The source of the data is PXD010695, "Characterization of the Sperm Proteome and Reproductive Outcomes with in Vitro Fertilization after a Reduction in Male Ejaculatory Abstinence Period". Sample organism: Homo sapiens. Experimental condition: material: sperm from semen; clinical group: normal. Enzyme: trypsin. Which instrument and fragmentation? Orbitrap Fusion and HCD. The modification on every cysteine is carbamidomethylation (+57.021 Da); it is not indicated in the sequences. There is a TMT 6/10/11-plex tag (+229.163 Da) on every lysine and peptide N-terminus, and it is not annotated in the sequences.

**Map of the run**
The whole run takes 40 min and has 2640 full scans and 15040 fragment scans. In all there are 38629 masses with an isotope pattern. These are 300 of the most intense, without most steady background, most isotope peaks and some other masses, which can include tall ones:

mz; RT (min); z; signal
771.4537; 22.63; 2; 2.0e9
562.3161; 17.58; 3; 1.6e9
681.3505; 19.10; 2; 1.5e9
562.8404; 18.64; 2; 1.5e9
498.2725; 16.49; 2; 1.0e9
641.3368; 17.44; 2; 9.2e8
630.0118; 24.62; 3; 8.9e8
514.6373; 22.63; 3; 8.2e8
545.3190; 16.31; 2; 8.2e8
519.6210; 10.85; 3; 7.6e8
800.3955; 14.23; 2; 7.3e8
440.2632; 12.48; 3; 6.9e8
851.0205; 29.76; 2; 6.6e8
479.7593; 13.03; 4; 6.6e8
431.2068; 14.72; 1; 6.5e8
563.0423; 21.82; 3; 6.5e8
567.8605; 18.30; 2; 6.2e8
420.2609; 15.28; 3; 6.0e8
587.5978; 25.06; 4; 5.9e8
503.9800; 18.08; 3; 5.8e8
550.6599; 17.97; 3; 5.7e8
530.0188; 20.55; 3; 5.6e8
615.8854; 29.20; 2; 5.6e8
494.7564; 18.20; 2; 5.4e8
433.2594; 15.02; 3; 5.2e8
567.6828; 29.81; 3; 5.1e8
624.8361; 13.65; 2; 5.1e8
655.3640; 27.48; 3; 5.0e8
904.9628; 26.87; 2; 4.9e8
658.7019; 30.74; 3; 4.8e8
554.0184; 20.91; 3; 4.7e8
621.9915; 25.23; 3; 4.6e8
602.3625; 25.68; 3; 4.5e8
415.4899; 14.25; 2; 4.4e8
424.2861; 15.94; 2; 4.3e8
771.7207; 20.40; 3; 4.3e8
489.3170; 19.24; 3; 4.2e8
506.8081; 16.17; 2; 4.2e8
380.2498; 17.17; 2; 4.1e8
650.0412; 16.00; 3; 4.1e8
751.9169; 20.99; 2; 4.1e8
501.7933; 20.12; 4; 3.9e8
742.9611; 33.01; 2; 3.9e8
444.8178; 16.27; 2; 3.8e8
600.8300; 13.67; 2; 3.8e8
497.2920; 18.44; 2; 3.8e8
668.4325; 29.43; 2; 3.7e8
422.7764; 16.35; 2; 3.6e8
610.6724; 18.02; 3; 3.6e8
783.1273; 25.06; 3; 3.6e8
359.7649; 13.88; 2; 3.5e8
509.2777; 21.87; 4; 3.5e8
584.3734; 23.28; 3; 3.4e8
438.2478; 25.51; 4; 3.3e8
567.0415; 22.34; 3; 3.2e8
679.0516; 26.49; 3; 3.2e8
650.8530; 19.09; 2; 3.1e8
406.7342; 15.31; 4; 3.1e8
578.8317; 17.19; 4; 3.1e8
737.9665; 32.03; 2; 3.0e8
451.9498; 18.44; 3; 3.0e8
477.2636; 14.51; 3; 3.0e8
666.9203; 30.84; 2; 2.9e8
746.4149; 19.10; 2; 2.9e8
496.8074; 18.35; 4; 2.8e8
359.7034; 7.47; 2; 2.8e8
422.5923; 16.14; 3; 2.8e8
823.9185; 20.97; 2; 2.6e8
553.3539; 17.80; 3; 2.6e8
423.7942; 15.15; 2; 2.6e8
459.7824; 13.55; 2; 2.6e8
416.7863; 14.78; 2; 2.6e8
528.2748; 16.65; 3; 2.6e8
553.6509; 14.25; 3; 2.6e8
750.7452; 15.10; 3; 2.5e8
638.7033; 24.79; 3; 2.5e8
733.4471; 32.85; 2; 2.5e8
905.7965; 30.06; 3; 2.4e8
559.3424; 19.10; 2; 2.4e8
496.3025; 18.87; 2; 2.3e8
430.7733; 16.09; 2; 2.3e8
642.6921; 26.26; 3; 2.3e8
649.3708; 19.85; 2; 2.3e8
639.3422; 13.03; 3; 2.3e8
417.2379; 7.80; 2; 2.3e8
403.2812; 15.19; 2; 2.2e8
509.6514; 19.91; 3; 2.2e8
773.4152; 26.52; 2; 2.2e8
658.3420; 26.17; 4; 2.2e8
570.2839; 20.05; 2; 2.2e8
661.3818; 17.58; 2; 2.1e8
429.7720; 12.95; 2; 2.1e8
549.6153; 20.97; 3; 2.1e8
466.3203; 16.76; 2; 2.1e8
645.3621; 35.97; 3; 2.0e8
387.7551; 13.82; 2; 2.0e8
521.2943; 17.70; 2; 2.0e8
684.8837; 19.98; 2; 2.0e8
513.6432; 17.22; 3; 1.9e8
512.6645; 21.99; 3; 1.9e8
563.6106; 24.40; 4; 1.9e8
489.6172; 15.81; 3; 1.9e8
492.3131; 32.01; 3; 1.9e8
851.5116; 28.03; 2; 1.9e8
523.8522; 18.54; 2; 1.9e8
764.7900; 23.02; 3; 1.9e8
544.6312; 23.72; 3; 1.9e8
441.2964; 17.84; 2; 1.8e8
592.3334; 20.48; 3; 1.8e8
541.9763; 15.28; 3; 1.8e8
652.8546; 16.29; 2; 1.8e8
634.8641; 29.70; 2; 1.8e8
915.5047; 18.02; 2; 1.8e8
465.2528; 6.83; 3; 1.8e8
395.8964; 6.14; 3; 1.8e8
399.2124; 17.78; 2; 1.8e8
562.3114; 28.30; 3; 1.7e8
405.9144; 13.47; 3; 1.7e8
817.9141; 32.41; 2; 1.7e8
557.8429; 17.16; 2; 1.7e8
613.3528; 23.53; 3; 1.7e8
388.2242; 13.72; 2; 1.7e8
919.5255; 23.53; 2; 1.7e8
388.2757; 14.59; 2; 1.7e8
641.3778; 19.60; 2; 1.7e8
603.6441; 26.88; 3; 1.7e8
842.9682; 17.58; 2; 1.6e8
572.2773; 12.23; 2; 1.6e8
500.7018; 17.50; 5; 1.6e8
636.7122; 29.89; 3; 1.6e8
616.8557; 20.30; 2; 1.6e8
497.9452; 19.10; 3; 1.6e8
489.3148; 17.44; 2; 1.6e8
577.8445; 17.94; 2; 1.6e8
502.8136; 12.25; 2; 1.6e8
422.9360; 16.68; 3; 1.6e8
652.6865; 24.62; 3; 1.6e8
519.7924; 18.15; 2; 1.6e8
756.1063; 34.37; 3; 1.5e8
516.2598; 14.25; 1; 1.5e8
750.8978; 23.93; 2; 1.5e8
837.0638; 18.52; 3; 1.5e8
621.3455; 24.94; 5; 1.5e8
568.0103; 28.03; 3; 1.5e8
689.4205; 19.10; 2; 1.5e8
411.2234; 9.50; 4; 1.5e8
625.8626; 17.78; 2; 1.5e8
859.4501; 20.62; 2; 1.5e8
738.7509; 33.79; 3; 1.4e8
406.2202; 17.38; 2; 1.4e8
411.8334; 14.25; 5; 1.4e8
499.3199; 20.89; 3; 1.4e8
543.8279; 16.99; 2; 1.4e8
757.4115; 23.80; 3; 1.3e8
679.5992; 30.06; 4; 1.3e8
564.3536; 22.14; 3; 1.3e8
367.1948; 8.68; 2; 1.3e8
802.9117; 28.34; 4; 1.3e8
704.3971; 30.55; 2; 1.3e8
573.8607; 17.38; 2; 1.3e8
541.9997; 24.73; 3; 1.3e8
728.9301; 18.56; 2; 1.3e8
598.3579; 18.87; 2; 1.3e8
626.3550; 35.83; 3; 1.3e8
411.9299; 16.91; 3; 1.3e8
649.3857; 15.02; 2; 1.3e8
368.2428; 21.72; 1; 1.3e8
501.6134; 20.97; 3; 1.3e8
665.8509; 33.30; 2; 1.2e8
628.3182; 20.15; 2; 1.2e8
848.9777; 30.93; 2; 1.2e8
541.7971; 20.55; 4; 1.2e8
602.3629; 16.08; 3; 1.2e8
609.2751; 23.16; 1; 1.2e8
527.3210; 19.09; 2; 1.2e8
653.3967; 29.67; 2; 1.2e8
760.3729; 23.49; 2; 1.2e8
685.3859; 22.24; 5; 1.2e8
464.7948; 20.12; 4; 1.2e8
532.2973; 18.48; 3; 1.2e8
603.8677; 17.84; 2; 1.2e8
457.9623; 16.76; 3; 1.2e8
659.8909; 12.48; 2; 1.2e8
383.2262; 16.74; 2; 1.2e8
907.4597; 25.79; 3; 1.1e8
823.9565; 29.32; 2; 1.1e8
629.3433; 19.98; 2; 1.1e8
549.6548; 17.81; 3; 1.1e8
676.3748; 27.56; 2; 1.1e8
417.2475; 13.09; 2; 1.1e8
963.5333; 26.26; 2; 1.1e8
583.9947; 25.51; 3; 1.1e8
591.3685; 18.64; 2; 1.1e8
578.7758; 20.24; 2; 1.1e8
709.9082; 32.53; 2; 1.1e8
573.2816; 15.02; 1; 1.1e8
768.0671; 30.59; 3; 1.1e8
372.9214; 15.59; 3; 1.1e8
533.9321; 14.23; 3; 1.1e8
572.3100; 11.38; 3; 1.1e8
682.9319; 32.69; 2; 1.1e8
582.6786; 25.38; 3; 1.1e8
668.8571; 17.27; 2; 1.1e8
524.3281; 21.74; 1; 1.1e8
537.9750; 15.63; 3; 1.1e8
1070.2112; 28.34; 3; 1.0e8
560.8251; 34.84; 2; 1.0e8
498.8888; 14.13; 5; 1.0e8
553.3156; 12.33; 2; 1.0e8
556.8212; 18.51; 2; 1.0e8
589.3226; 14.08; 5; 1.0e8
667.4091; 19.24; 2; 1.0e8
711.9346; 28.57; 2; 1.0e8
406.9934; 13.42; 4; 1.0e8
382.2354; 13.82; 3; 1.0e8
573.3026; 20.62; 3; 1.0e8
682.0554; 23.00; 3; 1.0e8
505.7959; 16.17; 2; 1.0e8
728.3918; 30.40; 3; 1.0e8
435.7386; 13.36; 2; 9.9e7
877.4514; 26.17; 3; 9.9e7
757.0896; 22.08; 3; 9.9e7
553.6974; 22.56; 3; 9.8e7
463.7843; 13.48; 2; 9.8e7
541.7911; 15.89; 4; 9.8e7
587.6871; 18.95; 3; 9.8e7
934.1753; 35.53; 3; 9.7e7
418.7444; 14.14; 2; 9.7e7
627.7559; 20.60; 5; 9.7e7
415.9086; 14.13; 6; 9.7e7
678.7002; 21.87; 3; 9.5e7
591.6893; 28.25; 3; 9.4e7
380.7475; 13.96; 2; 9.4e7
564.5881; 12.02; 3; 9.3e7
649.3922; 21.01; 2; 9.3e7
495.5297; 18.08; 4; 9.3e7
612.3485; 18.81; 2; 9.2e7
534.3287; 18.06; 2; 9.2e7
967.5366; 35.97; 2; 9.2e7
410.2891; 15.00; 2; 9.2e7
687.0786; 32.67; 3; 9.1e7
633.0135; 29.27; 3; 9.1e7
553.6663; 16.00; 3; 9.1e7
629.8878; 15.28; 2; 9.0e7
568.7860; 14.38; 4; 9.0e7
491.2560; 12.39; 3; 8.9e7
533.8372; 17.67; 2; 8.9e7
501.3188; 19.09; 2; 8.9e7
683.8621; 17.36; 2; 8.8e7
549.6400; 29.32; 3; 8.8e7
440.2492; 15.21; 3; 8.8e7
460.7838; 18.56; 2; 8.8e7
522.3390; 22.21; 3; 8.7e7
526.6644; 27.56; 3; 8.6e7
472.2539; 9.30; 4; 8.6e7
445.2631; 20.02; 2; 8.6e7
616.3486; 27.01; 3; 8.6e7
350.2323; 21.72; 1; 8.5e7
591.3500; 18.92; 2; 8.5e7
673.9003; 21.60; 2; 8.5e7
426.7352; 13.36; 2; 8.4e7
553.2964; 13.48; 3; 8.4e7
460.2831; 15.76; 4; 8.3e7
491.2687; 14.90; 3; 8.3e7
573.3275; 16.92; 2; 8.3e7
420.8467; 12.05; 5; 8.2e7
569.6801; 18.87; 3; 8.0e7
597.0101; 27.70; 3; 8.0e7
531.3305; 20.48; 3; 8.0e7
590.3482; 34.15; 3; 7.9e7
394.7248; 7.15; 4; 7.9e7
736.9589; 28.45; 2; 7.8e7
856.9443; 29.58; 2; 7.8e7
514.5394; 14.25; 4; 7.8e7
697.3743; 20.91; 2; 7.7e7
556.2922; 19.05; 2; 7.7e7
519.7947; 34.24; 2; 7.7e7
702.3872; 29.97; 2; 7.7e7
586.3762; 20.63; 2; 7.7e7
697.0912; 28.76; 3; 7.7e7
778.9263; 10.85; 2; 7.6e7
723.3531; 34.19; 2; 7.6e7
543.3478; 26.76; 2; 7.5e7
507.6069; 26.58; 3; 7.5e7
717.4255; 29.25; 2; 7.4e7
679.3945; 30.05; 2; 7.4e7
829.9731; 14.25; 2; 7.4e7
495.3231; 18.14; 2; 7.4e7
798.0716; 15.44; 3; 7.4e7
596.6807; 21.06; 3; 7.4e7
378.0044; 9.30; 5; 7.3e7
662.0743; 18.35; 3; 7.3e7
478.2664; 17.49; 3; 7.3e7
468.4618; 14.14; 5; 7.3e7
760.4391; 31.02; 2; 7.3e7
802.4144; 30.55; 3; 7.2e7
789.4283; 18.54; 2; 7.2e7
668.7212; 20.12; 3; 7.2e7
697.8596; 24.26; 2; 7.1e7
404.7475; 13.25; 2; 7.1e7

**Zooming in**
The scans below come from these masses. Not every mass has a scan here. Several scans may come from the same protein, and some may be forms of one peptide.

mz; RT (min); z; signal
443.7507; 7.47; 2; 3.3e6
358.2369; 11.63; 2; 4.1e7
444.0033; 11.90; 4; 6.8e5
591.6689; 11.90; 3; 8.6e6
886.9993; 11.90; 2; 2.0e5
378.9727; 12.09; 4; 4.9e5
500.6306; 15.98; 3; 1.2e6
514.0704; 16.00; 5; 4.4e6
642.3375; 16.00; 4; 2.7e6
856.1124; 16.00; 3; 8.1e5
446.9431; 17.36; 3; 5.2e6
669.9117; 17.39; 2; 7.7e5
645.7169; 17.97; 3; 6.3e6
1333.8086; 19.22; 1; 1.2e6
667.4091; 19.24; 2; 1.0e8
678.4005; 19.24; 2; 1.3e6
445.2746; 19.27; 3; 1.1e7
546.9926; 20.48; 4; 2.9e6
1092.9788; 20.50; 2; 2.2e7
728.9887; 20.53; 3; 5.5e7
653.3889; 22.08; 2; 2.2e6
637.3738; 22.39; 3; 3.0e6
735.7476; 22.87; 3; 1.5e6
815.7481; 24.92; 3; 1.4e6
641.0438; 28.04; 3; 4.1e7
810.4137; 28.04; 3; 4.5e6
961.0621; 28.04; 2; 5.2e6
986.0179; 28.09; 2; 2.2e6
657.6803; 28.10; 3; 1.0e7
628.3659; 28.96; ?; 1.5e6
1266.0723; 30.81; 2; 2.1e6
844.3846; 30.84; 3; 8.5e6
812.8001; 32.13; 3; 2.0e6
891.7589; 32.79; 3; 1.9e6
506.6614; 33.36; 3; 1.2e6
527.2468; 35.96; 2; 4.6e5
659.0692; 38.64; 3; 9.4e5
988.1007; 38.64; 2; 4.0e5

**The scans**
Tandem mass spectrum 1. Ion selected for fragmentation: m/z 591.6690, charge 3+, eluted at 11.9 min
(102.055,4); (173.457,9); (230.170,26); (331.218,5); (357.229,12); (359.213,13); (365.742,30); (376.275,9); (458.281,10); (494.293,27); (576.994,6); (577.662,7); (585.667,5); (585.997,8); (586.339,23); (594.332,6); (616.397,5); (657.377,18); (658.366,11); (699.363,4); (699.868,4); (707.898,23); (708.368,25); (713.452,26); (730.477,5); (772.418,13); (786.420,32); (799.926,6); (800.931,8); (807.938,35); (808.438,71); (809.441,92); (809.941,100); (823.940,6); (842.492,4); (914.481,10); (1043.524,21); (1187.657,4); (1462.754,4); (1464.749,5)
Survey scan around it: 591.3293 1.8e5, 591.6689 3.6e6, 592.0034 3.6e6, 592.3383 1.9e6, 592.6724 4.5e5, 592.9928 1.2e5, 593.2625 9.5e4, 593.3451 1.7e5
What each peak is: y1+ +K (376.28) | y4+ +PTR (730.48) | y4++ (365.74) | y6++ +QE (494.29) | y8+ +AE (1187.66) | y8++ (594.33) | y9++ +Q (658.37) | y10++ +V (707.90) | b1+ +E (359.21) | b2+ +V (458.28) | b3+ +Q (586.34) | b4+ +A (657.38) | b5+ +E (786.42) | b6+ +Q (914.48) | b7+ +E (1043.52) | b10++ +PTR (699.36) | y3-NH3+ (616.40) | y4-NH3+ (713.45) | y4-NH3++ (357.23) | y5-NH3+ (842.49) | a1+ (331.22) | precursor-H2O+++ (585.67) | precursor-NH3+++ (586.00) | E immonium (102.06) | tag ion (230.17) | b10++ isotope (699.87)
Candidates, best first: {"EVQAEQEPTRK": "confident, 99%"}
From: Sperm-associated antigen 8 (SPAG8, Q99932)

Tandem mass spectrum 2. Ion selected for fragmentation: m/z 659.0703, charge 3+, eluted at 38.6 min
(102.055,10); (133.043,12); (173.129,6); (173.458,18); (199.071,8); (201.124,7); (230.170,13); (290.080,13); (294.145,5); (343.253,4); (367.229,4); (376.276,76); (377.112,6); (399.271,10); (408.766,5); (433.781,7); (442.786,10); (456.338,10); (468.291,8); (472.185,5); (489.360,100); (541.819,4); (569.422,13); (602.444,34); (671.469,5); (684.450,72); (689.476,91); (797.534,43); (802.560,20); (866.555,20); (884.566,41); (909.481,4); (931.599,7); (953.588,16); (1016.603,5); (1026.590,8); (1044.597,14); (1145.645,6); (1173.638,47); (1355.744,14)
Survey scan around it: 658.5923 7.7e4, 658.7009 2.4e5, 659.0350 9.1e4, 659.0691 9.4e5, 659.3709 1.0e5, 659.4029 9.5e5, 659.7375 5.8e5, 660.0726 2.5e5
What each peak is: y1+ +K (376.28) | y2+ +L (489.36) | y3+ +L (602.44) | y4+ +S (689.48) | y5+ +I (802.56) | y6+ +E (931.60) | b1+ +L (343.25) | b2+ +L (456.34) | b3+ +L (569.42) | b4+ +D (684.45) | b5+ +L (797.53) | b6+ +S (884.57) | b7+ +C (1044.60) | b8+ +E (1173.64) | y4-H2O+ (671.47) | b6-H2O+ (866.56) | b7-H2O+ (1026.59) | b10-H2O+ (1355.74) | a7+ (1016.60) | a8+ (1145.65) | int. LS-CO (173.13) | int. LS (201.12) | int. CE (290.08) | int. SCE (377.11) | E immonium (102.06) | C(cam) immonium (133.04) | tag ion (230.17)
Candidates, best first: {"LLLDLSCEISLLK": "confident, 99%"}
From: Zona pellucida-binding protein 1 (ZPBP, Q9BS86)

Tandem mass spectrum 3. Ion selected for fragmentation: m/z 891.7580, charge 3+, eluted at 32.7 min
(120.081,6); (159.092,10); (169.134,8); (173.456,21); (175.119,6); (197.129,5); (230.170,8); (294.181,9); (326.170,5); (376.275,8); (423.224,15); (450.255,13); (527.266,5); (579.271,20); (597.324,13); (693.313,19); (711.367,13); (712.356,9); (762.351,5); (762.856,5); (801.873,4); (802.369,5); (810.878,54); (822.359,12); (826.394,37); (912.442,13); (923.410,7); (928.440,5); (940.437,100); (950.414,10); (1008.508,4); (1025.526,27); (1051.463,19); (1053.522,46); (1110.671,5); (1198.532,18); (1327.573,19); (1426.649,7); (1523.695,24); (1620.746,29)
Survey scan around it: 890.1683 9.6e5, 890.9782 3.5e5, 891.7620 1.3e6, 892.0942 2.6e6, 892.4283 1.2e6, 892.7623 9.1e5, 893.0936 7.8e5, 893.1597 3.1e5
What each peak is: y1+ +R (175.12) | y4+ +PFC (579.27) | y5+ +N (693.31) | y6+ +E (822.36) | y7+ +Q (950.41) | y8+ +T (1051.46) | y9+ +F (1198.53) | y10+ +E (1327.57) | y11+ +V (1426.65) | y12+ +P (1523.70) | y12++ (762.35) | y13+ +P (1620.75) | y13++ (810.88) | b2+ +GY (450.26) | b3+ +F (597.32) | b4+ +N (711.37) | b5+ +N[Deamidated] (826.39) | b6+ +N (940.44) | b7+ +I (1053.52) | y13-H2O++ (801.87) | y13-NH3++ (802.37) | b6-NH3+ (923.41) | a6+ (912.44) | a7+ (1025.53) | int. PV-CO (169.13) | int. PV (197.13) | int. PPV (294.18) | int. PVE (326.17) | int. PPVE (423.22) | F immonium (120.08) | tag ion (230.17) | y12++ isotope (762.86)
Candidates, best first: {"GYFNN[Deamidated]NIPPVEFTQENPFCR": "fairly confident, 90%", "GYFN[Deamidated]NNIPPVEFTQENPFCR": "doubtful, 10%"}
The fragments leave the site open.
From: Nucleoporin p54 (NUP54, Q7Z3B4)

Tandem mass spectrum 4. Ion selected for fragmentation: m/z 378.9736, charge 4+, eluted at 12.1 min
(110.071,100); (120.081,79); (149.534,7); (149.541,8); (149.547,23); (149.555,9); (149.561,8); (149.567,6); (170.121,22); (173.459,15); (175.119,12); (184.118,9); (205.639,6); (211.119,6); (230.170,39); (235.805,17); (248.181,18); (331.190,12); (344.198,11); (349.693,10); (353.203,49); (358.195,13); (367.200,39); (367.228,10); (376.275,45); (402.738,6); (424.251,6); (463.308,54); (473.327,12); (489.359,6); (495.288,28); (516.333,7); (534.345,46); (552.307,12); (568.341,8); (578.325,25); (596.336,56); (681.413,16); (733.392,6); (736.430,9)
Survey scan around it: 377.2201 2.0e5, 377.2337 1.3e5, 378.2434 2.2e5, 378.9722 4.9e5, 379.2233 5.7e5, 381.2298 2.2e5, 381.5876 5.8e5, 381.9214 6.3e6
What each peak is: y1+ +K (376.28) | y2+ +S (463.31) | y3+ +A (534.35) | y4+ +F (681.41) | b1+ +H (367.23) | b1++ (184.12) | b2+ +G (424.25) | b3+ +A (495.29) | b4+ +T (596.34) | b5+ +H (733.39) | b5++ (367.20) | y3-H2O+ (516.33) | b4-H2O+ (578.33) | b5-H2O++ (358.20) | a4+ (568.34) | H immonium (110.07) | F immonium (120.08) | tag ion (230.17)
Candidates, best first: {"HGATHVFASK": "confident, 99%"}
From: SWI/SNF-related matrix-associated actin-dependent regulator of chromatin subfamily A member 5 (SMARCA5, O60264) (or a close relative)

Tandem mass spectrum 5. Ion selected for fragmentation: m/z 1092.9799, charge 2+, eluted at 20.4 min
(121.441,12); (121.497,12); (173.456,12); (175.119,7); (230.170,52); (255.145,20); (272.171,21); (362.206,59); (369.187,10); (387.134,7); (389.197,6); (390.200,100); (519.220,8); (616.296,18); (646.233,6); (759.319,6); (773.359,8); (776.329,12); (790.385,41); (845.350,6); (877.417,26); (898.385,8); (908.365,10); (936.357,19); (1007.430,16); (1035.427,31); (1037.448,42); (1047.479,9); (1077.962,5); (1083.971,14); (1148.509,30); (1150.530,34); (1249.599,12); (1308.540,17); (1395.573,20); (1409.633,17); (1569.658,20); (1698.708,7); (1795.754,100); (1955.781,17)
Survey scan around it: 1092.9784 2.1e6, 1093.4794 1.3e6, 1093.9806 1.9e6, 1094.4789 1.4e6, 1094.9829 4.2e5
What each peak is: y1+ +R (175.12) | y2+ +P (272.17) | y7+ (790.39) | y8+ +S (877.42) | y9+ +C (1037.45) | y10+ +I (1150.53) | y11+ +V (1249.60) | y12+ +C (1409.63) | y13+ +C (1569.66) | y14+ +E (1698.71) | y15+ +P (1795.75) | y15++ (898.39) | b1+ +C (390.20) | b3+ +PE (616.30) | b4+ +C (776.33) | b5+ +C (936.36) | b6+ +V (1035.43) | b7+ +I (1148.51) | b8+ +C (1308.54) | b9+ +S (1395.57) | y2-NH3+ (255.15) | y3-NH3+ (369.19) | y7-NH3+ (773.36) | a1+ (362.21) | a5+ (908.37) | a6+ (1007.43) | precursor-H2O++ (1083.97) | int. PEC (387.13) | int. PGSYN (519.22) | int. PECCV (646.23) | int. PECCVI (759.32) | tag ion (230.17)
Candidates, best first: {"CPECCVICSPGSYNPR": "confident, 99%"}
From: Zona pellucida-binding protein 1 (ZPBP, Q9BS86)

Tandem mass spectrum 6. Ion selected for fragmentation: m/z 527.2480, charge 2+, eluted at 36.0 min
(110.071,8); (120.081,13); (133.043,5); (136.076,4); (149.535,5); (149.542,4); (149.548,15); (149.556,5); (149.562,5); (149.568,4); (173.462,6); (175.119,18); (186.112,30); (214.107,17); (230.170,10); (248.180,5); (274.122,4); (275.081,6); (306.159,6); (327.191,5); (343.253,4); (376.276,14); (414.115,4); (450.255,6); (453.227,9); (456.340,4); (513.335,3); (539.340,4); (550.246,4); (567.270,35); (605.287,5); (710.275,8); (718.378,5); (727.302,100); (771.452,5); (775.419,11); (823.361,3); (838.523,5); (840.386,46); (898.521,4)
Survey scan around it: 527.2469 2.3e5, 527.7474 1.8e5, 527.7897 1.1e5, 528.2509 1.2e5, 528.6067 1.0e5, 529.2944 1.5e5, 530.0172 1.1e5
What each peak is: no ion series assigned
Candidates, best first: unassigned

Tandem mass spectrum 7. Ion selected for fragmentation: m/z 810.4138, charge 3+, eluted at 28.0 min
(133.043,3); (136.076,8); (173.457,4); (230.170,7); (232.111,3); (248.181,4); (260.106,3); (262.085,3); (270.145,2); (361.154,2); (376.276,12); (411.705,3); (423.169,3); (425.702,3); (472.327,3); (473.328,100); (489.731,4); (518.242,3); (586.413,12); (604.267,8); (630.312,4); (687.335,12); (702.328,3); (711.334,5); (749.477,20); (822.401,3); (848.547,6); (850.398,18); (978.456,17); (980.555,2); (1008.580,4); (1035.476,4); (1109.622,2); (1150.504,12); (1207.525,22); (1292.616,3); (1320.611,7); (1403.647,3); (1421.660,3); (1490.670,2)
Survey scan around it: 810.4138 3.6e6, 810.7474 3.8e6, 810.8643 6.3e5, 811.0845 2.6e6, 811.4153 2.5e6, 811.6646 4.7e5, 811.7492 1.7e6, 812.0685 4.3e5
What each peak is: y1+ +K (376.28) | b7+ (978.46) | b8+ +G (1035.48) | b11+ +CIL (1421.66) | b11-H2O+ (1403.65) | C(cam) immonium (133.04) | tag ion (230.17)
Candidates, best first: {"SNNM[Oxidation]ATNGCILLGETTEK at M+2": "tentative, 60%", "none of these": "tentative, 40%"}
From: Terminal uridylyltransferase 4 (TUT4, Q5TAX3), if the peptide is right

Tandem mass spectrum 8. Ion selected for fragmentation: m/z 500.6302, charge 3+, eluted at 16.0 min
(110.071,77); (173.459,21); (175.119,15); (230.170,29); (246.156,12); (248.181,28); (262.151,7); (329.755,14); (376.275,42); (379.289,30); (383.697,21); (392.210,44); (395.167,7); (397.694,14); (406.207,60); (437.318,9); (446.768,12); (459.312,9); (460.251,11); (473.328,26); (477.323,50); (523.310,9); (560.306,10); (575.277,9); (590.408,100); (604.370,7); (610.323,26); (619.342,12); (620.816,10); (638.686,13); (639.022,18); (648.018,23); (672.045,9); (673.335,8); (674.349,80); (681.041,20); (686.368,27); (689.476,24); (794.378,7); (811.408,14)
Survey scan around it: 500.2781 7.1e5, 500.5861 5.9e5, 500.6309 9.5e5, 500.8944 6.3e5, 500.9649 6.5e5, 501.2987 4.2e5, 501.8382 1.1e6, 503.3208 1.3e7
What each peak is: y1+ +K (376.28) | y2+ +T (477.32) | y3+ +I (590.41) | y4+ +V (689.48) | b3+ +VCA (560.31) | b4+ +N (674.35) | b5+ +H (811.41) | b5++ (406.21) | y2-H2O+ (459.31) | b5-NH3+ (794.38) | b5-NH3++ (397.69) | H immonium (110.07) | tag ion (230.17)
Candidates, best first: {"VCANHVITK": "confident, 99%"}
From: E3 SUMO-protein ligase RanBP2 (RANBP2, P49792)

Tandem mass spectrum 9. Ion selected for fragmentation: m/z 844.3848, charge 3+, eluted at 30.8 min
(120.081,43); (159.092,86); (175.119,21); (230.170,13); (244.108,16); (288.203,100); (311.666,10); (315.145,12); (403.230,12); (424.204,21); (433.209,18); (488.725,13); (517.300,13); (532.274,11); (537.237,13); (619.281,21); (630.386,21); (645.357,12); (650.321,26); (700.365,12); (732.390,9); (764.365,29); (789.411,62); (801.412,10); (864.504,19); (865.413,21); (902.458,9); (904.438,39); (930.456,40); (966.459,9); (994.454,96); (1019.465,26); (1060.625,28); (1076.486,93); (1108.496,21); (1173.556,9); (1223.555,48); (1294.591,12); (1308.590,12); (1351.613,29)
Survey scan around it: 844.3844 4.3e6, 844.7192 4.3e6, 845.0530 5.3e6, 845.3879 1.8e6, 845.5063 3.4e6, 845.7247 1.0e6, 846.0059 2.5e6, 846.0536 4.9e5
What each peak is: y1+ +R (175.12) | y2+ +I (288.20) | y3+ +D (403.23) | y4+ +E (532.27) | y5+ +L (645.36) | y6+ +S (732.39) | y7+ +G (789.41) | y8+ +D (904.44) | y9+ +D (1019.47) | y10+ +G (1076.49) | y11+ +F (1223.56) | y12+ +A (1294.59) | y13+ +G (1351.61) | b2+ +M[Oxidation]C (537.24) | b3+ +I (650.32) | b4+ +N (764.37) | b5+ +T (865.41) | b6+ +E (994.45) | b9+ +WGA (1308.59) | b4-CH4SO+ (700.37) | b5-CH4SO+ (801.41) | b6-CH4SO+ (930.46) | b8-CH4SO+ (1173.56) | a6+ (966.46) | int. WG (244.11) | int. WGA (315.15) | F immonium (120.08) | W immonium (159.09) | tag ion (230.17)
Candidates, best first: {"M[Oxidation]CINTEWGAFGDDGSLEDIR": "confident, 99%"}
From: Hexokinase-1 (HK1, P19367)

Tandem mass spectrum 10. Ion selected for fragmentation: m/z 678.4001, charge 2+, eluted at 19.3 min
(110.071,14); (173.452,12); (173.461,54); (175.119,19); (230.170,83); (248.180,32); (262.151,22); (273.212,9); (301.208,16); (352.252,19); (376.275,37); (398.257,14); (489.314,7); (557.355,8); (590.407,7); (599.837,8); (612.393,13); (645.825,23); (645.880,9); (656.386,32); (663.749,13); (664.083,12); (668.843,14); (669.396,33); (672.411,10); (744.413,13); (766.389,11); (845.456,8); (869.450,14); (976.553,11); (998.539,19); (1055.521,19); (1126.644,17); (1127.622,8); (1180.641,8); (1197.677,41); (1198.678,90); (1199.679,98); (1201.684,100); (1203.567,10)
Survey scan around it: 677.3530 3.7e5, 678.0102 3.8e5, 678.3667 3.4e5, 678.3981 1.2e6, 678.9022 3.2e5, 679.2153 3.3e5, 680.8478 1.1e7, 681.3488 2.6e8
What each peak is: no ion series assigned
Candidates, best first: unassigned

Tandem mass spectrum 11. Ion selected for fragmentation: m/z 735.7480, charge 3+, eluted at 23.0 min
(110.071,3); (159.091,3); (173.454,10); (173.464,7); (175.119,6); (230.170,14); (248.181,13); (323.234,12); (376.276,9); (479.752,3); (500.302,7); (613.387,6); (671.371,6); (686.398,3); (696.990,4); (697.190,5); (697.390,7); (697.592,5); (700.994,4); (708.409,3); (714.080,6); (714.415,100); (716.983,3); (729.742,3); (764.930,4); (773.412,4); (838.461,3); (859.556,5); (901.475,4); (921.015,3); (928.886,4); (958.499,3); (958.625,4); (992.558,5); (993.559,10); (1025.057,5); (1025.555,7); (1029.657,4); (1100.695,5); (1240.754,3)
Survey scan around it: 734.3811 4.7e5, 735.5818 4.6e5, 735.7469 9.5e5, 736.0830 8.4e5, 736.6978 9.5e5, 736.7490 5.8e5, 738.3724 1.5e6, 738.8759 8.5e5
What each peak is: y1+ +R (175.12) | y3++ +KI (323.23) | y5+ +VD (859.56) | y6+ +V (958.63) | y7+ +A (1029.66) | y8+ +A (1100.70) | b3+ +AAQ (500.30) | b4+ +L (613.39) | b5+ +C (773.41) | b7+ +GA (901.48) | b8+ +G (958.50) | y10-CH4SO+ (1240.75) | precursor-CH4SO+++ (714.42) | precursor-H2O+++ (729.74) | tag ion (230.17)
Candidates, best first: {"AAQLCGAGM[Oxidation]AAVVDKIR": "confident, 99%"}
From: Hexokinase-1 (HK1, P19367)

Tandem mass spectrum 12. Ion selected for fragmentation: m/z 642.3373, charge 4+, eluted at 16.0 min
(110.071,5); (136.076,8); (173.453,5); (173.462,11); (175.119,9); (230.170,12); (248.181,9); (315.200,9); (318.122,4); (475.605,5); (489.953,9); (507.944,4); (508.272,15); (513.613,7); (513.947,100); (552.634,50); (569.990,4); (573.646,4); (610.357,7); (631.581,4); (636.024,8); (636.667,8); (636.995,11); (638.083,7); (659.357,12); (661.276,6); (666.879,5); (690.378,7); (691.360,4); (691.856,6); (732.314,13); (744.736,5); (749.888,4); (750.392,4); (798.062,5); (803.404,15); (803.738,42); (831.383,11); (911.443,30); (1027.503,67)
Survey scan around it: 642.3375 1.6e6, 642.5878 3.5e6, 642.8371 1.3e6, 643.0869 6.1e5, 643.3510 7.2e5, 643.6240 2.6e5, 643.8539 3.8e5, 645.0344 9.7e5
What each peak is: y1+ +R (175.12) | y4+ +YYC (661.28) | y5+ +A (732.31) | y6+ +V (831.38) | y8+ +PV (1027.50) | y11+++ +KRD (552.63) | y13+++ +HD (636.67) | b4+ (659.36) | b6+ +HD (911.44) | b8+++ +KR (475.61) | b9+++ +D (513.95) | b13+++ (636.02) | b14+++ +Y (690.38) | b15+++ +Y (744.74) | y2-NH3+ (318.12) | precursor-NH3++++ (638.08) | H immonium (110.07) | Y immonium (136.08) | tag ion (230.17)
Candidates, best first: {"TAQEHDKRDPVVAYYCR": "confident, 99%"}
From: Vacuolar protein sorting-associated protein VTA1 homolog (VTA1, Q9NP79)

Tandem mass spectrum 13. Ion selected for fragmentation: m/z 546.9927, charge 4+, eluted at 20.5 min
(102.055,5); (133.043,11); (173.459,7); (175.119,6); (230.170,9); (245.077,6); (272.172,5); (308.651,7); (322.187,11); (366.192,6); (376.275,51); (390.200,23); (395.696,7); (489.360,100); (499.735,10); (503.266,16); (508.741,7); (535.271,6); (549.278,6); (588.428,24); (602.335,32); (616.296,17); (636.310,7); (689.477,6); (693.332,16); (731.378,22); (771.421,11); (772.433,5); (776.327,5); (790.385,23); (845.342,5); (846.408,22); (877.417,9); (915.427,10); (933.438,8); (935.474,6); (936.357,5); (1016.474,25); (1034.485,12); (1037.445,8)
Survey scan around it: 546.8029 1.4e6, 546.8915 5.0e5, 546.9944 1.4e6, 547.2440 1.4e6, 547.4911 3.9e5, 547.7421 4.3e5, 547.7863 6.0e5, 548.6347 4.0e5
The same neutral mass as scan 5, in a different charge state and at about the same time. The peaks in common include that scan's b3+, b4+, b5+, y1+, y2+, y7+, y8+ and y9+.
What each peak is: y1+ +R (175.12) | y2+ +P (272.17) | y4+ +YN (549.28) | y5+ +S (636.31) | y6+ +G (693.33) | y7+ +P (790.39) | y7++ (395.70) | y8+ +S (877.42) | y9+ +C (1037.45) | b1+ +C (390.20) | b3+ +PE (616.30) | b4+ +C (776.33) | b5+ +C (936.36) | E immonium (102.06) | C(cam) immonium (133.04) | tag ion (230.17)
Candidates, best first: {"CPECCVICSPGSYNPR": "confident, 99%"}
From: Zona pellucida-binding protein 1 (ZPBP, Q9BS86)

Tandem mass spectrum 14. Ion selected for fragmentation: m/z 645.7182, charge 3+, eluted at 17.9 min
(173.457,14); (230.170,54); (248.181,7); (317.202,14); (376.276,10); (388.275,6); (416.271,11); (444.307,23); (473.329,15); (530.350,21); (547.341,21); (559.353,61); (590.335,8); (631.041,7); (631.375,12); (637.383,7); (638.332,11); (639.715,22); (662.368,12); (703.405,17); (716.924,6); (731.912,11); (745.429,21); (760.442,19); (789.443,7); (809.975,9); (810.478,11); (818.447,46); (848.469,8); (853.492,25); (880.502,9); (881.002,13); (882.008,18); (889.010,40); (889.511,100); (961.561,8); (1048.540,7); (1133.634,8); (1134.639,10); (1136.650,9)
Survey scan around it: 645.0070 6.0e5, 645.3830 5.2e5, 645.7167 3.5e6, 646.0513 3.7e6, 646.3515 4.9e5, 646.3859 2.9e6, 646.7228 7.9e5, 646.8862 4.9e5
What each peak is: y1+ +K (376.28) | y2+ +P (473.33) | y3+ +G (530.35) | y4++ +K (444.31) | y6++ +TE (559.35) | y9++ +SLD (716.92) | y10++ +S (760.44) | y11++ +V (809.98) | b1+ +S (317.20) | b2+ +V (416.27) | b4+ +SS (590.34) | b6+ +LD (818.45) | b8+ +TE (1048.54) | b10++ +KG (731.91) | a2+ (388.28) | precursor-H2O+++ (639.72) | tag ion (230.17) | y11++ isotope (810.48)
Candidates, best first: {"SVSSLDTEKGPK": "confident, 99%"}
From: Zona pellucida-binding protein 1 (ZPBP, Q9BS86)

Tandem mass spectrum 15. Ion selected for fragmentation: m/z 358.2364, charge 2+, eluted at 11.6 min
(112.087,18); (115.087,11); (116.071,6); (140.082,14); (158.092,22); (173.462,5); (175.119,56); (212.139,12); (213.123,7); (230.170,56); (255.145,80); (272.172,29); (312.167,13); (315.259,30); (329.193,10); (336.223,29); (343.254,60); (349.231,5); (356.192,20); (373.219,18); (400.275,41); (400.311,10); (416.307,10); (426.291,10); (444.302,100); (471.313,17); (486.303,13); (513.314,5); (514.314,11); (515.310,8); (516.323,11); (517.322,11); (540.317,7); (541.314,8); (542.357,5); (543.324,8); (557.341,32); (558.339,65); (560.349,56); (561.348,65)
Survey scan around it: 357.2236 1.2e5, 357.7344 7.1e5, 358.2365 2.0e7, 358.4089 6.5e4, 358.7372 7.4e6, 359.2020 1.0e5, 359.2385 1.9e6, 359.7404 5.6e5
What each peak is: no ion series assigned
Candidates, best first: no reliable match

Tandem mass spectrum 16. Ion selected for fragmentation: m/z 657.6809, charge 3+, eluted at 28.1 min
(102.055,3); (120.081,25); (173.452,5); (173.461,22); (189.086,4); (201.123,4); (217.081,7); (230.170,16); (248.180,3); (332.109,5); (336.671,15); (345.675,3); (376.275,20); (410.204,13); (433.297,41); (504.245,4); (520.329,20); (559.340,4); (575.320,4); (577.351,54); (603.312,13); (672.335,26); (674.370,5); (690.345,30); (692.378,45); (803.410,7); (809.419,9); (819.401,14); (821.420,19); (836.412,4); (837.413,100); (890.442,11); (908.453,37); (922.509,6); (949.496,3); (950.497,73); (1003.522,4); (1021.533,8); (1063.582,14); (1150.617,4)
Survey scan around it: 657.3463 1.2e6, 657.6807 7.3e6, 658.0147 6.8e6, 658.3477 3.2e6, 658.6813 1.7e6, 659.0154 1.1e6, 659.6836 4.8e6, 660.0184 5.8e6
What each peak is: y1+ +K (376.28) | y2+ +G (433.30) | y3+ +S (520.33) | y4+ +G (577.35) | y5+ +D (692.38) | y6+ +E (821.42) | y7+ +S (908.45) | y8+ +L (1021.53) | b2+ +CN (504.25) | b3+ +V (603.31) | b4+ +S (690.35) | b5+ +F (837.41) | b6+ +L (950.50) | b7+ +L (1063.58) | b8+ +S (1150.62) | y4-H2O+ (559.34) | y5-H2O+ (674.37) | y6-H2O+ (803.41) | y7-H2O+ (890.44) | y8-H2O+ (1003.52) | b4-H2O+ (672.34) | b5-H2O+ (819.40) | a3+ (575.32) | a5+ (809.42) | int. SE-CO (189.09) | int. LS (201.12) | int. SE (217.08) | int. SED (332.11) | E immonium (102.06) | F immonium (120.08) | tag ion (230.17)
Candidates, best first: {"CNVSFLLSEDGSGK": "confident, 99%"}
From: Hexokinase-1 (HK1, P19367)

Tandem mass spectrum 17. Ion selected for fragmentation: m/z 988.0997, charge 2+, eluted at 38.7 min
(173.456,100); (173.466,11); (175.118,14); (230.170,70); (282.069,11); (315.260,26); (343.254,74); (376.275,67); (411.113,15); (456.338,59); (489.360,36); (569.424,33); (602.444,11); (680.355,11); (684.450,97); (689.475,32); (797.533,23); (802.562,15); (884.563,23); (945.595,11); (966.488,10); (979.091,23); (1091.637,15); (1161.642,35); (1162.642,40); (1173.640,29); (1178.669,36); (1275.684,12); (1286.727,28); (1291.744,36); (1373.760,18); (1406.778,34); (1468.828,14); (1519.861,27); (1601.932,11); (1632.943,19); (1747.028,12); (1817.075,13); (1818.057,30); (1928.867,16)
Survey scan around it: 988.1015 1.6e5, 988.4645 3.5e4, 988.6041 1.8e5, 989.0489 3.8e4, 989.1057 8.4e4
Same neutral mass as scan 2, at another charge and at about the same time. Recurring here: scan 2's b5+, b6+, b8+, y1+, y2+, y3+, y4+ and y5+.
What each peak is: y1+ +K (376.28) | y2+ +L (489.36) | y3+ +L (602.44) | y4+ +S (689.48) | y5+ +I (802.56) | y7+ +CE (1091.64) | y8+ +S (1178.67) | y9+ +L (1291.74) | y10+ +D (1406.78) | y11+ +L (1519.86) | y12+ +L (1632.94) | b1+ +L (343.25) | b2+ +L (456.34) | b3+ +L (569.42) | b4+ +D (684.45) | b5+ +L (797.53) | b6+ +S (884.56) | b8+ +CE (1173.64) | b9+ +I (1286.73) | b10+ +S (1373.76) | y8-NH3+ (1161.64) | b11-H2O+ (1468.83) | a1+ (315.26) | precursor-H2O++ (979.09) | tag ion (230.17) | y8-NH3+ isotope (1162.64)
Candidates, best first: {"LLLDLSCEISLLK": "confident, 99%"}
From: Zona pellucida-binding protein 1 (ZPBP, Q9BS86)

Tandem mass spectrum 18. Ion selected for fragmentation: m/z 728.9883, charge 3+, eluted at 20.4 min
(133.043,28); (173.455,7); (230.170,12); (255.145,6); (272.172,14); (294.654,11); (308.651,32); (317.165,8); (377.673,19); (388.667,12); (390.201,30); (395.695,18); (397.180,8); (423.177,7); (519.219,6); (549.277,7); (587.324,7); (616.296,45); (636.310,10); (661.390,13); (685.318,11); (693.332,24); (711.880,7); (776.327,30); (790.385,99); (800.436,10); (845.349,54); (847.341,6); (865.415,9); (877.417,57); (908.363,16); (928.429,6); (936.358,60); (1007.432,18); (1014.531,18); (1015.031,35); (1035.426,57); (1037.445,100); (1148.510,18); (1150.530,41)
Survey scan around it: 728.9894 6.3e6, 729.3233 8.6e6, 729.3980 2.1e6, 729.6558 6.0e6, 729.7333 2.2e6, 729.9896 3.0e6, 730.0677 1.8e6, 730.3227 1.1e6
Same neutral mass as scan 13, at another charge and at about the same time. Recurring here: that scan's y2+, y4+, y5+, y6+, y7+, y7++, y8+ and y9+.
What each peak is: y2+ +PR (272.17) | y4+ +YN (549.28) | y5+ +S (636.31) | y6+ +G (693.33) | y7+ +P (790.39) | y7++ (395.70) | y8+ +S (877.42) | y9+ +C (1037.45) | y10+ +I (1150.53) | b1+ +C (390.20) | b3+ +PE (616.30) | b4+ +C (776.33) | b5+ +C (936.36) | b6+ +V (1035.43) | b7+ +I (1148.51) | y2-NH3+ (255.15) | a5+ (908.36) | a6+ (1007.43) | int. PGSYN (519.22) | C(cam) immonium (133.04) | tag ion (230.17)
Candidates, best first: {"CPECCVICSPGSYNPR": "confident, 99%"}
From: Zona pellucida-binding protein 1 (ZPBP, Q9BS86)

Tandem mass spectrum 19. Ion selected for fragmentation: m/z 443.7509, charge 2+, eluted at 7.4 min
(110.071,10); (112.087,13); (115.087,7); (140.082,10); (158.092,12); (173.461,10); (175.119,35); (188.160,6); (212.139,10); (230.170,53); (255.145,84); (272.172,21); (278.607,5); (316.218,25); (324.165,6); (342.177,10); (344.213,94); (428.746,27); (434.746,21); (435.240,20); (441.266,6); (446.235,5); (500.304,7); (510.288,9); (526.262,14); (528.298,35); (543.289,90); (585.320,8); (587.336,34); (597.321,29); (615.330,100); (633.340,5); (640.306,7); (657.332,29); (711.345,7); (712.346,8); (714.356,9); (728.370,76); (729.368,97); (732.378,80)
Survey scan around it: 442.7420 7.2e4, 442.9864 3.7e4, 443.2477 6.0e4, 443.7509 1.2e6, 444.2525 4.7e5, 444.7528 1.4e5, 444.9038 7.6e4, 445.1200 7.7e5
What each peak is: y1+ +R (175.12) | y2+ +P (272.17) | b4+ (528.30) | b5+ +S (615.33) | y1-NH3+ (158.09) | y2-NH3+ (255.15) | y3-NH3+ (342.18) | b4-H2O+ (510.29) | b5-H2O+ (597.32) | a4+ (500.30) | a5+ (587.34) | precursor-H2O++ (434.75) | precursor-NH3++ (435.24) | R-NH3 immonium (112.09) | tag ion (230.17)
Candidates, best first: {"SGPGSPR": "doubtful, 35%", "none of these": "leaning, 65%"}
From: Pleckstrin homology domain-containing family H member 2 (PLEKHH2, Q8IVE3), if the peptide is right

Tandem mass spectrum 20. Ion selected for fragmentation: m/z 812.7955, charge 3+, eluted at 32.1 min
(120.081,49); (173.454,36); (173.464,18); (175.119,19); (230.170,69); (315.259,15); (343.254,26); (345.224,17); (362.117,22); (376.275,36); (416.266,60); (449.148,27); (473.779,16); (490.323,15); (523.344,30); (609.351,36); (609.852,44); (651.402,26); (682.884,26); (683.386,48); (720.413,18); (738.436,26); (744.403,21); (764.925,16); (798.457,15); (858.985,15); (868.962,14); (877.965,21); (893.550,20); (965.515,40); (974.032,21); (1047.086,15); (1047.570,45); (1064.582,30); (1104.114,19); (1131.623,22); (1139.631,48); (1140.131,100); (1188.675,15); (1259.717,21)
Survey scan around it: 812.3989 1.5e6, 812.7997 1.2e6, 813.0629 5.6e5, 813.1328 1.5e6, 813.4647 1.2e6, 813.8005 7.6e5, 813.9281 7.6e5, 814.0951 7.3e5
What each peak is: y1+ +R (175.12) | y3+ +LG (345.22) | y5++ +KE (416.27) | y6++ +D (473.78) | y8+ +LE (1188.68) | y9+ +A (1259.72) | y14++ (858.99) | y16++ +TE (974.03) | y17++ +F (1047.57) | b1+ +L (343.25) | b2+ +F (490.32) | b4+ +TE (720.41) | b7+ +STG (965.52) | b8+ +V (1064.58) | a1+ (315.26) | F immonium (120.08) | tag ion (230.17)
Candidates, best first: {"LFTESTGVLALEDKELGR": "confident, 99%"}
From: Calcium-dependent secretion activator 1 (CADPS, Q9ULU8) (or a close relative)

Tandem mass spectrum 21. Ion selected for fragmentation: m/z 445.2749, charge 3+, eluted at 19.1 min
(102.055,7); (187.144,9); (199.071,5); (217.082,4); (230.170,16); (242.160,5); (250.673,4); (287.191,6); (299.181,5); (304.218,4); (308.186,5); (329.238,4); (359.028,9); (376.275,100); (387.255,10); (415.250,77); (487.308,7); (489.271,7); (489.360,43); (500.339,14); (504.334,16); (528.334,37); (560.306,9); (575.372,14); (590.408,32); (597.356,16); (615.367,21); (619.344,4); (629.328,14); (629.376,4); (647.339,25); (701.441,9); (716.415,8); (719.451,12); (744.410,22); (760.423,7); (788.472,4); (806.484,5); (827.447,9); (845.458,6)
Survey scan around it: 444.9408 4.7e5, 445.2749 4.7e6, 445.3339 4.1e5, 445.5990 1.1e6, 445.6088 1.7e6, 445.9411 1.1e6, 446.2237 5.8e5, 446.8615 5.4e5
What each peak is: y1+ +K (376.28) | y2+ +L (489.36) | y3+ +T (590.41) | y4+ +E (719.45) | y5+ +S (806.48) | b1+ +G (287.19) | b2+ +Q (415.25) | b3+ +I (528.33) | b4+ +S (615.37) | b5+ +E (744.41) | b6+ +T (845.46) | y4-H2O+ (701.44) | y5-H2O+ (788.47) | b4-H2O+ (597.36) | b6-H2O+ (827.45) | a2+ (387.26) | a3+ (500.34) | a5+ (716.42) | int. SE-H2O (199.07) | int. SE (217.08) | E immonium (102.06) | tag ion (230.17)
Candidates, best first: {"GQISETLK": "confident, 99%"}
From: Hexokinase-1 (HK1, P19367)
Apparently also in the isolation window: VCASLAQK/3 at m/z 445.60, with b2+ (489.27) | y2+ (504.33) | b3+ (560.31) | y3+ (575.37) | b4+ (647.34) | b5+ (760.42)

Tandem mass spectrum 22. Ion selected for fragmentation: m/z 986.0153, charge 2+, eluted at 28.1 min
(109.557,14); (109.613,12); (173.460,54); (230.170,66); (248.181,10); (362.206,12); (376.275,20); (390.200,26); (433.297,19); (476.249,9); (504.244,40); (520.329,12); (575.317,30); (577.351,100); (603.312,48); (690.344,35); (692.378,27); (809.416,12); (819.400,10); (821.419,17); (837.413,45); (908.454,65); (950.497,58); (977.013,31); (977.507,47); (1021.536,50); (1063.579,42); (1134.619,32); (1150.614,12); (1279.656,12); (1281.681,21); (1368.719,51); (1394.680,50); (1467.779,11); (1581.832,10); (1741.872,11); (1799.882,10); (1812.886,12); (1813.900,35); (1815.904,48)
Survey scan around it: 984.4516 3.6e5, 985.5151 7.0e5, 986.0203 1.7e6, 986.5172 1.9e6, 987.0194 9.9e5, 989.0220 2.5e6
Same neutral mass as scan 16, at another charge and at about the same time. The peaks in common include that scan's y1+, y2+, y3+, y4+, y5+, y6+, y7+ and y8+.
What each peak is: y1+ +K (376.28) | y2+ +G (433.30) | y3+ +S (520.33) | y4+ +G (577.35) | y5+ +D (692.38) | y6+ +E (821.42) | y7+ +S (908.45) | y8+ +L (1021.54) | y9+ +L (1134.62) | y10+ +F (1281.68) | y11+ +S (1368.72) | y12+ +V (1467.78) | y13+ +N (1581.83) | b1+ +C (390.20) | b2+ +N (504.24) | b3+ +V (603.31) | b4+ +S (690.34) | b5+ +F (837.41) | b6+ +L (950.50) | b7+ +L (1063.58) | b8+ +S (1150.61) | b9+ +E (1279.66) | b10+ +D (1394.68) | b5-H2O+ (819.40) | a1+ (362.21) | a2+ (476.25) | a3+ (575.32) | a5+ (809.42) | precursor-H2O++ (977.01) | precursor-NH3++ (977.51) | tag ion (230.17)
Candidates, best first: {"CNVSFLLSEDGSGK": "confident, 99%"}
From: Hexokinase-1 (HK1, P19367)

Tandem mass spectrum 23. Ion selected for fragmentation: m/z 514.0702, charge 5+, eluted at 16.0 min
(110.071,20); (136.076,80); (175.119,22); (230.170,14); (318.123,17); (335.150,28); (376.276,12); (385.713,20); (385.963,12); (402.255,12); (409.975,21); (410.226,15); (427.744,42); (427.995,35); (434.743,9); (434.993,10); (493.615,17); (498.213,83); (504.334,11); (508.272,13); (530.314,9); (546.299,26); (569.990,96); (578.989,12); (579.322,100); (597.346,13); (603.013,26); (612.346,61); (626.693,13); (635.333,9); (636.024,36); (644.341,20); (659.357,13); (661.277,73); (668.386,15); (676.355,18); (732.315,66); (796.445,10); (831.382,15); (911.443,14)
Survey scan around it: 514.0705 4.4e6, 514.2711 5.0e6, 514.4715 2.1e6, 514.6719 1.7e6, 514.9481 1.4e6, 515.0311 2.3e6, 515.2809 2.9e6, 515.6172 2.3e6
The same neutral mass as scan 12, in a different charge state and at about the same time. The peaks in common include that scan's b4+, b6+, b13+++, y1+, y4+, y5+ and y6+.
What each peak is: y1+ +R (175.12) | y2+ +C (335.15) | y3+ +Y (498.21) | y4+ +Y (661.28) | y5+ +A (732.32) | y6+ +V (831.38) | b2+ +TA (402.26) | b3+ +Q (530.31) | b4+ +E (659.36) | b6+ +HD (911.44) | b10+++ (546.30) | b11+++ +V (579.32) | b12+++ +V (612.35) | b13+++ +A (636.02) | y2-NH3+ (318.12) | H immonium (110.07) | Y immonium (136.08) | tag ion (230.17)
Candidates, best first: {"TAQEHDKRDPVVAYYCR": "confident, 99%"}
From: Vacuolar protein sorting-associated protein VTA1 homolog (VTA1, Q9NP79)

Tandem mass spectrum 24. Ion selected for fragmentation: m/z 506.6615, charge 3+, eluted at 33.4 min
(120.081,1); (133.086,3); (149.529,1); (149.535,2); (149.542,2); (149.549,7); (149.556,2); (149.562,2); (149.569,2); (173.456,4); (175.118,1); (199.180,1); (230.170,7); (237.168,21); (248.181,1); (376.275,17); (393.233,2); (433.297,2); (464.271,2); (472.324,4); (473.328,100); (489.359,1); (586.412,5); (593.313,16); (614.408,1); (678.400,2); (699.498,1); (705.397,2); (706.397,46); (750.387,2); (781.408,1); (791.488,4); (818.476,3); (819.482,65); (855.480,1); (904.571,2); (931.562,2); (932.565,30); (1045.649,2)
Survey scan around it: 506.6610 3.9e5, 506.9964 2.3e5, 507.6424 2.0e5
What each peak is: y1+ +K (376.28) | y2+ +P (473.33) | y2++ (237.17) | y3+ +I (586.41) | y4+ +L (699.50) | b1+ +Y (393.23) | b2+ +A (464.27) | b3+ +E (593.31) | b4+ +L (706.40) | b5+ +L (819.48) | b6+ +L (932.57) | b7+ +I (1045.65) | a4+ (678.40) | a5+ (791.49) | a6+ (904.57) | tag ion (230.17)
Candidates, best first: {"YAELLLIPK": "confident, 99%"}
From: Probable E3 ubiquitin-protein ligase HERC1 (HERC1, Q15751)

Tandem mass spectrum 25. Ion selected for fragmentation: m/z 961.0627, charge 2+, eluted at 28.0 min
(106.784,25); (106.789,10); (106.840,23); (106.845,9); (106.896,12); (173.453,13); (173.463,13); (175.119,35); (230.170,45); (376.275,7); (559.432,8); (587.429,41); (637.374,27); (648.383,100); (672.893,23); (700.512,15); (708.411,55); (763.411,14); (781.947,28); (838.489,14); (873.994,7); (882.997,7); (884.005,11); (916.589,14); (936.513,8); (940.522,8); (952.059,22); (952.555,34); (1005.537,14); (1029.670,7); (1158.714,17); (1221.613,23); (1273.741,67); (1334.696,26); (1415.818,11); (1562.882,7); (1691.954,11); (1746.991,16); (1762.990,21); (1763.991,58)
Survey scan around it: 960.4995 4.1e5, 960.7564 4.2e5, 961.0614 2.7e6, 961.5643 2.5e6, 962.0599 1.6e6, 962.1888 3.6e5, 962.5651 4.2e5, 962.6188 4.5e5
What each peak is: y1+ +R (175.12) | y6+ (648.38) | y7+ +D (763.41) | y9+ +IE (1005.54) | y11+ +SE (1221.61) | y12+ +I (1334.70) | b1+ +K (587.43) | b2+ +I (700.51) | b4+ +SE (916.59) | b5+ +I (1029.67) | b6+ +E (1158.71) | b7+ +D (1273.74) | b7++ (637.37) | b8++ +A (672.89) | b9+ +A (1415.82) | b9++ (708.41) | b10+ +F (1562.88) | b10++ (781.95) | b11++ +L (838.49) | b12+ +A (1746.99) | a1+ (559.43) | precursor-H2O++ (952.06) | precursor-NH3++ (952.56) | tag ion (230.17)
Candidates, best first: {"KISEIEDAAFLAR": "confident, 99%"}
From: Erlin-2 (ERLIN2, O94905)

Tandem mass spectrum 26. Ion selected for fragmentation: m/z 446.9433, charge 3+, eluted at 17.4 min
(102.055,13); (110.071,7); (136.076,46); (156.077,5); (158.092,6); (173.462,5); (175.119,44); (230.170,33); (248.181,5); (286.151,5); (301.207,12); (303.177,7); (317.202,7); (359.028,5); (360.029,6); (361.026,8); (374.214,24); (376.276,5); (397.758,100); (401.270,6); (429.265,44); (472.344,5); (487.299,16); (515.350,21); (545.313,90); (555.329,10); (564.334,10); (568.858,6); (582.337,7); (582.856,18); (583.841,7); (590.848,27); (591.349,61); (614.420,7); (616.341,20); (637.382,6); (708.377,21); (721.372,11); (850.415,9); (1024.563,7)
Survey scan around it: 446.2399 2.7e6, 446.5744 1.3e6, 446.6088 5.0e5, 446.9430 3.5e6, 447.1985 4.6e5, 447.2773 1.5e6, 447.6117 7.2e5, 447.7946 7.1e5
What each peak is: y1+ +R (175.12) | y4++ +YVK (397.76) | b1+ +S (317.20) | b3+ +LD (545.31) | b4+ +Y (708.38) | b6++ +VK (582.86) | y1-NH3+ (158.09) | y2-NH3+ (515.35) | y3-NH3+ (614.42) | Y immonium (136.08) | tag ion (230.17)
Candidates, best first: {"SLDYVKR": "fairly confident, 95%"}
From: LanC-like protein 2 (LANCL2, Q9NS86)
Apparently also in the isolation window: AQYEEIAQR/3 at m/z 446.24, with y2+ (303.18) | y3+ (374.21) | b2+ (429.27) | y4+ (487.30) | y5+ (616.34) | b4+ (721.37) | b5+ (850.42)

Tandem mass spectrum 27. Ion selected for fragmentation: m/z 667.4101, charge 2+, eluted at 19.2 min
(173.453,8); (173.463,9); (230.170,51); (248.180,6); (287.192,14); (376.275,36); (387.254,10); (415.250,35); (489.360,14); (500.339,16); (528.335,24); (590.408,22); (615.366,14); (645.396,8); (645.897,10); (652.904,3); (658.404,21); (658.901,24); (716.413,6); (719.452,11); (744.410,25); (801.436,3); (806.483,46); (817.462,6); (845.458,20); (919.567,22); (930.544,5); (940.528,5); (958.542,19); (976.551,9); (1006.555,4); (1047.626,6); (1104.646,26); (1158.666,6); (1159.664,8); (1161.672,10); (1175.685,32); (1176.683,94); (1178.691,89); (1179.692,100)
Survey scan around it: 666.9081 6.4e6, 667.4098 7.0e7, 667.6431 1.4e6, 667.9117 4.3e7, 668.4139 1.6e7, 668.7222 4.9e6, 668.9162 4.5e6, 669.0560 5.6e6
The same neutral mass as scan 21, at another charge and at about the same time. Shared peaks include scan 21's b4+, b5+, b6+, y1+, y2+, y3+, y4+ and y5+.
What each peak is: y1+ +K (376.28) | y2+ +L (489.36) | y3+ +T (590.41) | y4+ +E (719.45) | y5+ +S (806.48) | y6+ +I (919.57) | y7+ +Q (1047.63) | b1+ +G (287.19) | b2+ +Q (415.25) | b3+ +I (528.34) | b4+ +S (615.37) | b5+ +E (744.41) | b6+ +T (845.46) | b7+ +L (958.54) | b7-H2O+ (940.53) | a2+ (387.25) | a3+ (500.34) | a5+ (716.41) | a6+ (817.46) | a7+ (930.54) | precursor-H2O++ (658.40) | precursor-NH3++ (658.90) | tag ion (230.17)
Candidates, best first: {"GQISETLK": "confident, 99%"}
From: Hexokinase-1 (HK1, P19367)

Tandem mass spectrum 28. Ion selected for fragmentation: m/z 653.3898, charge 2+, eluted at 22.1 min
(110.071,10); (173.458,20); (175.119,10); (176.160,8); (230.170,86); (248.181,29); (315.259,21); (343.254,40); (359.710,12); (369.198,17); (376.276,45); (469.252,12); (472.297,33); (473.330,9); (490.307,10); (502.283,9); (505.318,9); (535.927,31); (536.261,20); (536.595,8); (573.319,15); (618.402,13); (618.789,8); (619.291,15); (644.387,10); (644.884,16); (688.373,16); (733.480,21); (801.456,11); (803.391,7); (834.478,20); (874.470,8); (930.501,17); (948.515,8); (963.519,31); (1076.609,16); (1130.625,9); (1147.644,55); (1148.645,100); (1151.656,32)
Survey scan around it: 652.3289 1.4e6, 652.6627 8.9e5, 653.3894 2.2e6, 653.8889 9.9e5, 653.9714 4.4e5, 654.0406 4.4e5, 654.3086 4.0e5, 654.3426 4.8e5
What each peak is: y1+ +K (376.28) | y2+ +E (505.32) | y3+ +L (618.40) | y5+ +SE (834.48) | y6+ +E (963.52) | b1+ +I (343.25) | b2+ +E (472.30) | b4+ +SE (688.37) | b5+ +L (801.46) | b6+ +E (930.50) | a1+ (315.26) | precursor-H2O++ (644.39) | tag ion (230.17) | precursor-H2O++ isotope (644.88)
Candidates, best first: {"IESELEK": "tentative, 50%", "LESEIEK": "tentative, 50%"}
The sequence fits with Ile and with Leu.
From: Transcription regulator protein BACH1 (BACH1, O14867) (or a close relative)

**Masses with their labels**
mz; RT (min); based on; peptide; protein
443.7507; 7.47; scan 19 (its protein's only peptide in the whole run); SGPGSPR (only a guess); PLEKHH2, if the peptide is right (rests on one peptide)
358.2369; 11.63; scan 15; unlabelled; -
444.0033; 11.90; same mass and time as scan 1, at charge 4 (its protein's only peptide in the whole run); EVQAEQEPTRK; SPAG8 (rests on one peptide)
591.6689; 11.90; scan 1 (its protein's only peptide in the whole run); EVQAEQEPTRK; SPAG8 (rests on one peptide)
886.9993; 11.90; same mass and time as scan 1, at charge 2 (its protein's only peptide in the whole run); EVQAEQEPTRK; SPAG8 (rests on one peptide)
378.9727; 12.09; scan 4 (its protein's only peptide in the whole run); HGATHVFASK; SMARCA5 (or a close relative) (rests on one peptide)
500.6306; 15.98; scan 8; VCANHVITK; RANBP2
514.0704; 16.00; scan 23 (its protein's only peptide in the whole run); TAQEHDKRDPVVAYYCR; VTA1 (rests on one peptide)
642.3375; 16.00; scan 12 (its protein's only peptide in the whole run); TAQEHDKRDPVVAYYCR; VTA1 (rests on one peptide)
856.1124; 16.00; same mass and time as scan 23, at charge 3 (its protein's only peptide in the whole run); TAQEHDKRDPVVAYYCR; VTA1 (rests on one peptide)
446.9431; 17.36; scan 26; SLDYVKR; LANCL2
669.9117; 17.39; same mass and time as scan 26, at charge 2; SLDYVKR; LANCL2
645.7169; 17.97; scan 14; SVSSLDTEKGPK; ZPBP
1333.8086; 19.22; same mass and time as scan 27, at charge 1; GQISETLK; HK1
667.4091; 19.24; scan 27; GQISETLK; HK1
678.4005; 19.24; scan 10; unlabelled; -
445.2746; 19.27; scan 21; GQISETLK; HK1
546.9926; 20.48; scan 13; CPECCVICSPGSYNPR; ZPBP
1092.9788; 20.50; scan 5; CPECCVICSPGSYNPR; ZPBP
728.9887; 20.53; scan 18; CPECCVICSPGSYNPR; ZPBP
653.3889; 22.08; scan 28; IESELEK (I or L uncertain); BACH1 (or a close relative)
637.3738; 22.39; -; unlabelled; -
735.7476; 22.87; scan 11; AAQLCGAGM[Oxidation]AAVVDKIR; HK1
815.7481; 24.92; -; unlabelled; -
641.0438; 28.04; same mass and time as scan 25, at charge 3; KISEIEDAAFLAR; ERLIN2
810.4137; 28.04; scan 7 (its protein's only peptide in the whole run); SNNM[Oxidation]ATNGCILLGETTEK at M+2 (uncertain); TUT4, if the peptide is right (rests on one peptide)
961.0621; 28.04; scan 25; KISEIEDAAFLAR; ERLIN2
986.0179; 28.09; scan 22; CNVSFLLSEDGSGK; HK1
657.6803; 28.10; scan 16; CNVSFLLSEDGSGK; HK1
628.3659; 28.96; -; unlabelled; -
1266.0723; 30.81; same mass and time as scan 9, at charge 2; M[Oxidation]CINTEWGAFGDDGSLEDIR; HK1
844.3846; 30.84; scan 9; M[Oxidation]CINTEWGAFGDDGSLEDIR; HK1
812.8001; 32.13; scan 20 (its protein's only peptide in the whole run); LFTESTGVLALEDKELGR; CADPS (or a close relative) (rests on one peptide)
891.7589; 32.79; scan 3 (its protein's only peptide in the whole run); GYFNN[Deamidated]NIPPVEFTQENPFCR (site uncertain); NUP54 (rests on one peptide)
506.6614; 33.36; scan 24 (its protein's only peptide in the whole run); YAELLLIPK; HERC1 (rests on one peptide)
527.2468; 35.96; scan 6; unlabelled; -
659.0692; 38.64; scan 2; LLLDLSCEISLLK; ZPBP
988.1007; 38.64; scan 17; LLLDLSCEISLLK; ZPBP

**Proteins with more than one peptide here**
- Scans 2, 5, 13, 14, 17 and 18: 3 peptides of Zona pellucida-binding protein 1 (ZPBP, Q9BS86). These scans cover residues 201-213, 235-246 and 316-331 of its 351 residues.
- Scans 9, 11, 16, 21, 22 and 27: 4 peptides of Hexokinase-1 (HK1, P19367). These scans cover residues 255-274, 770-777, 830-846 and 886-899 of its 917 residues.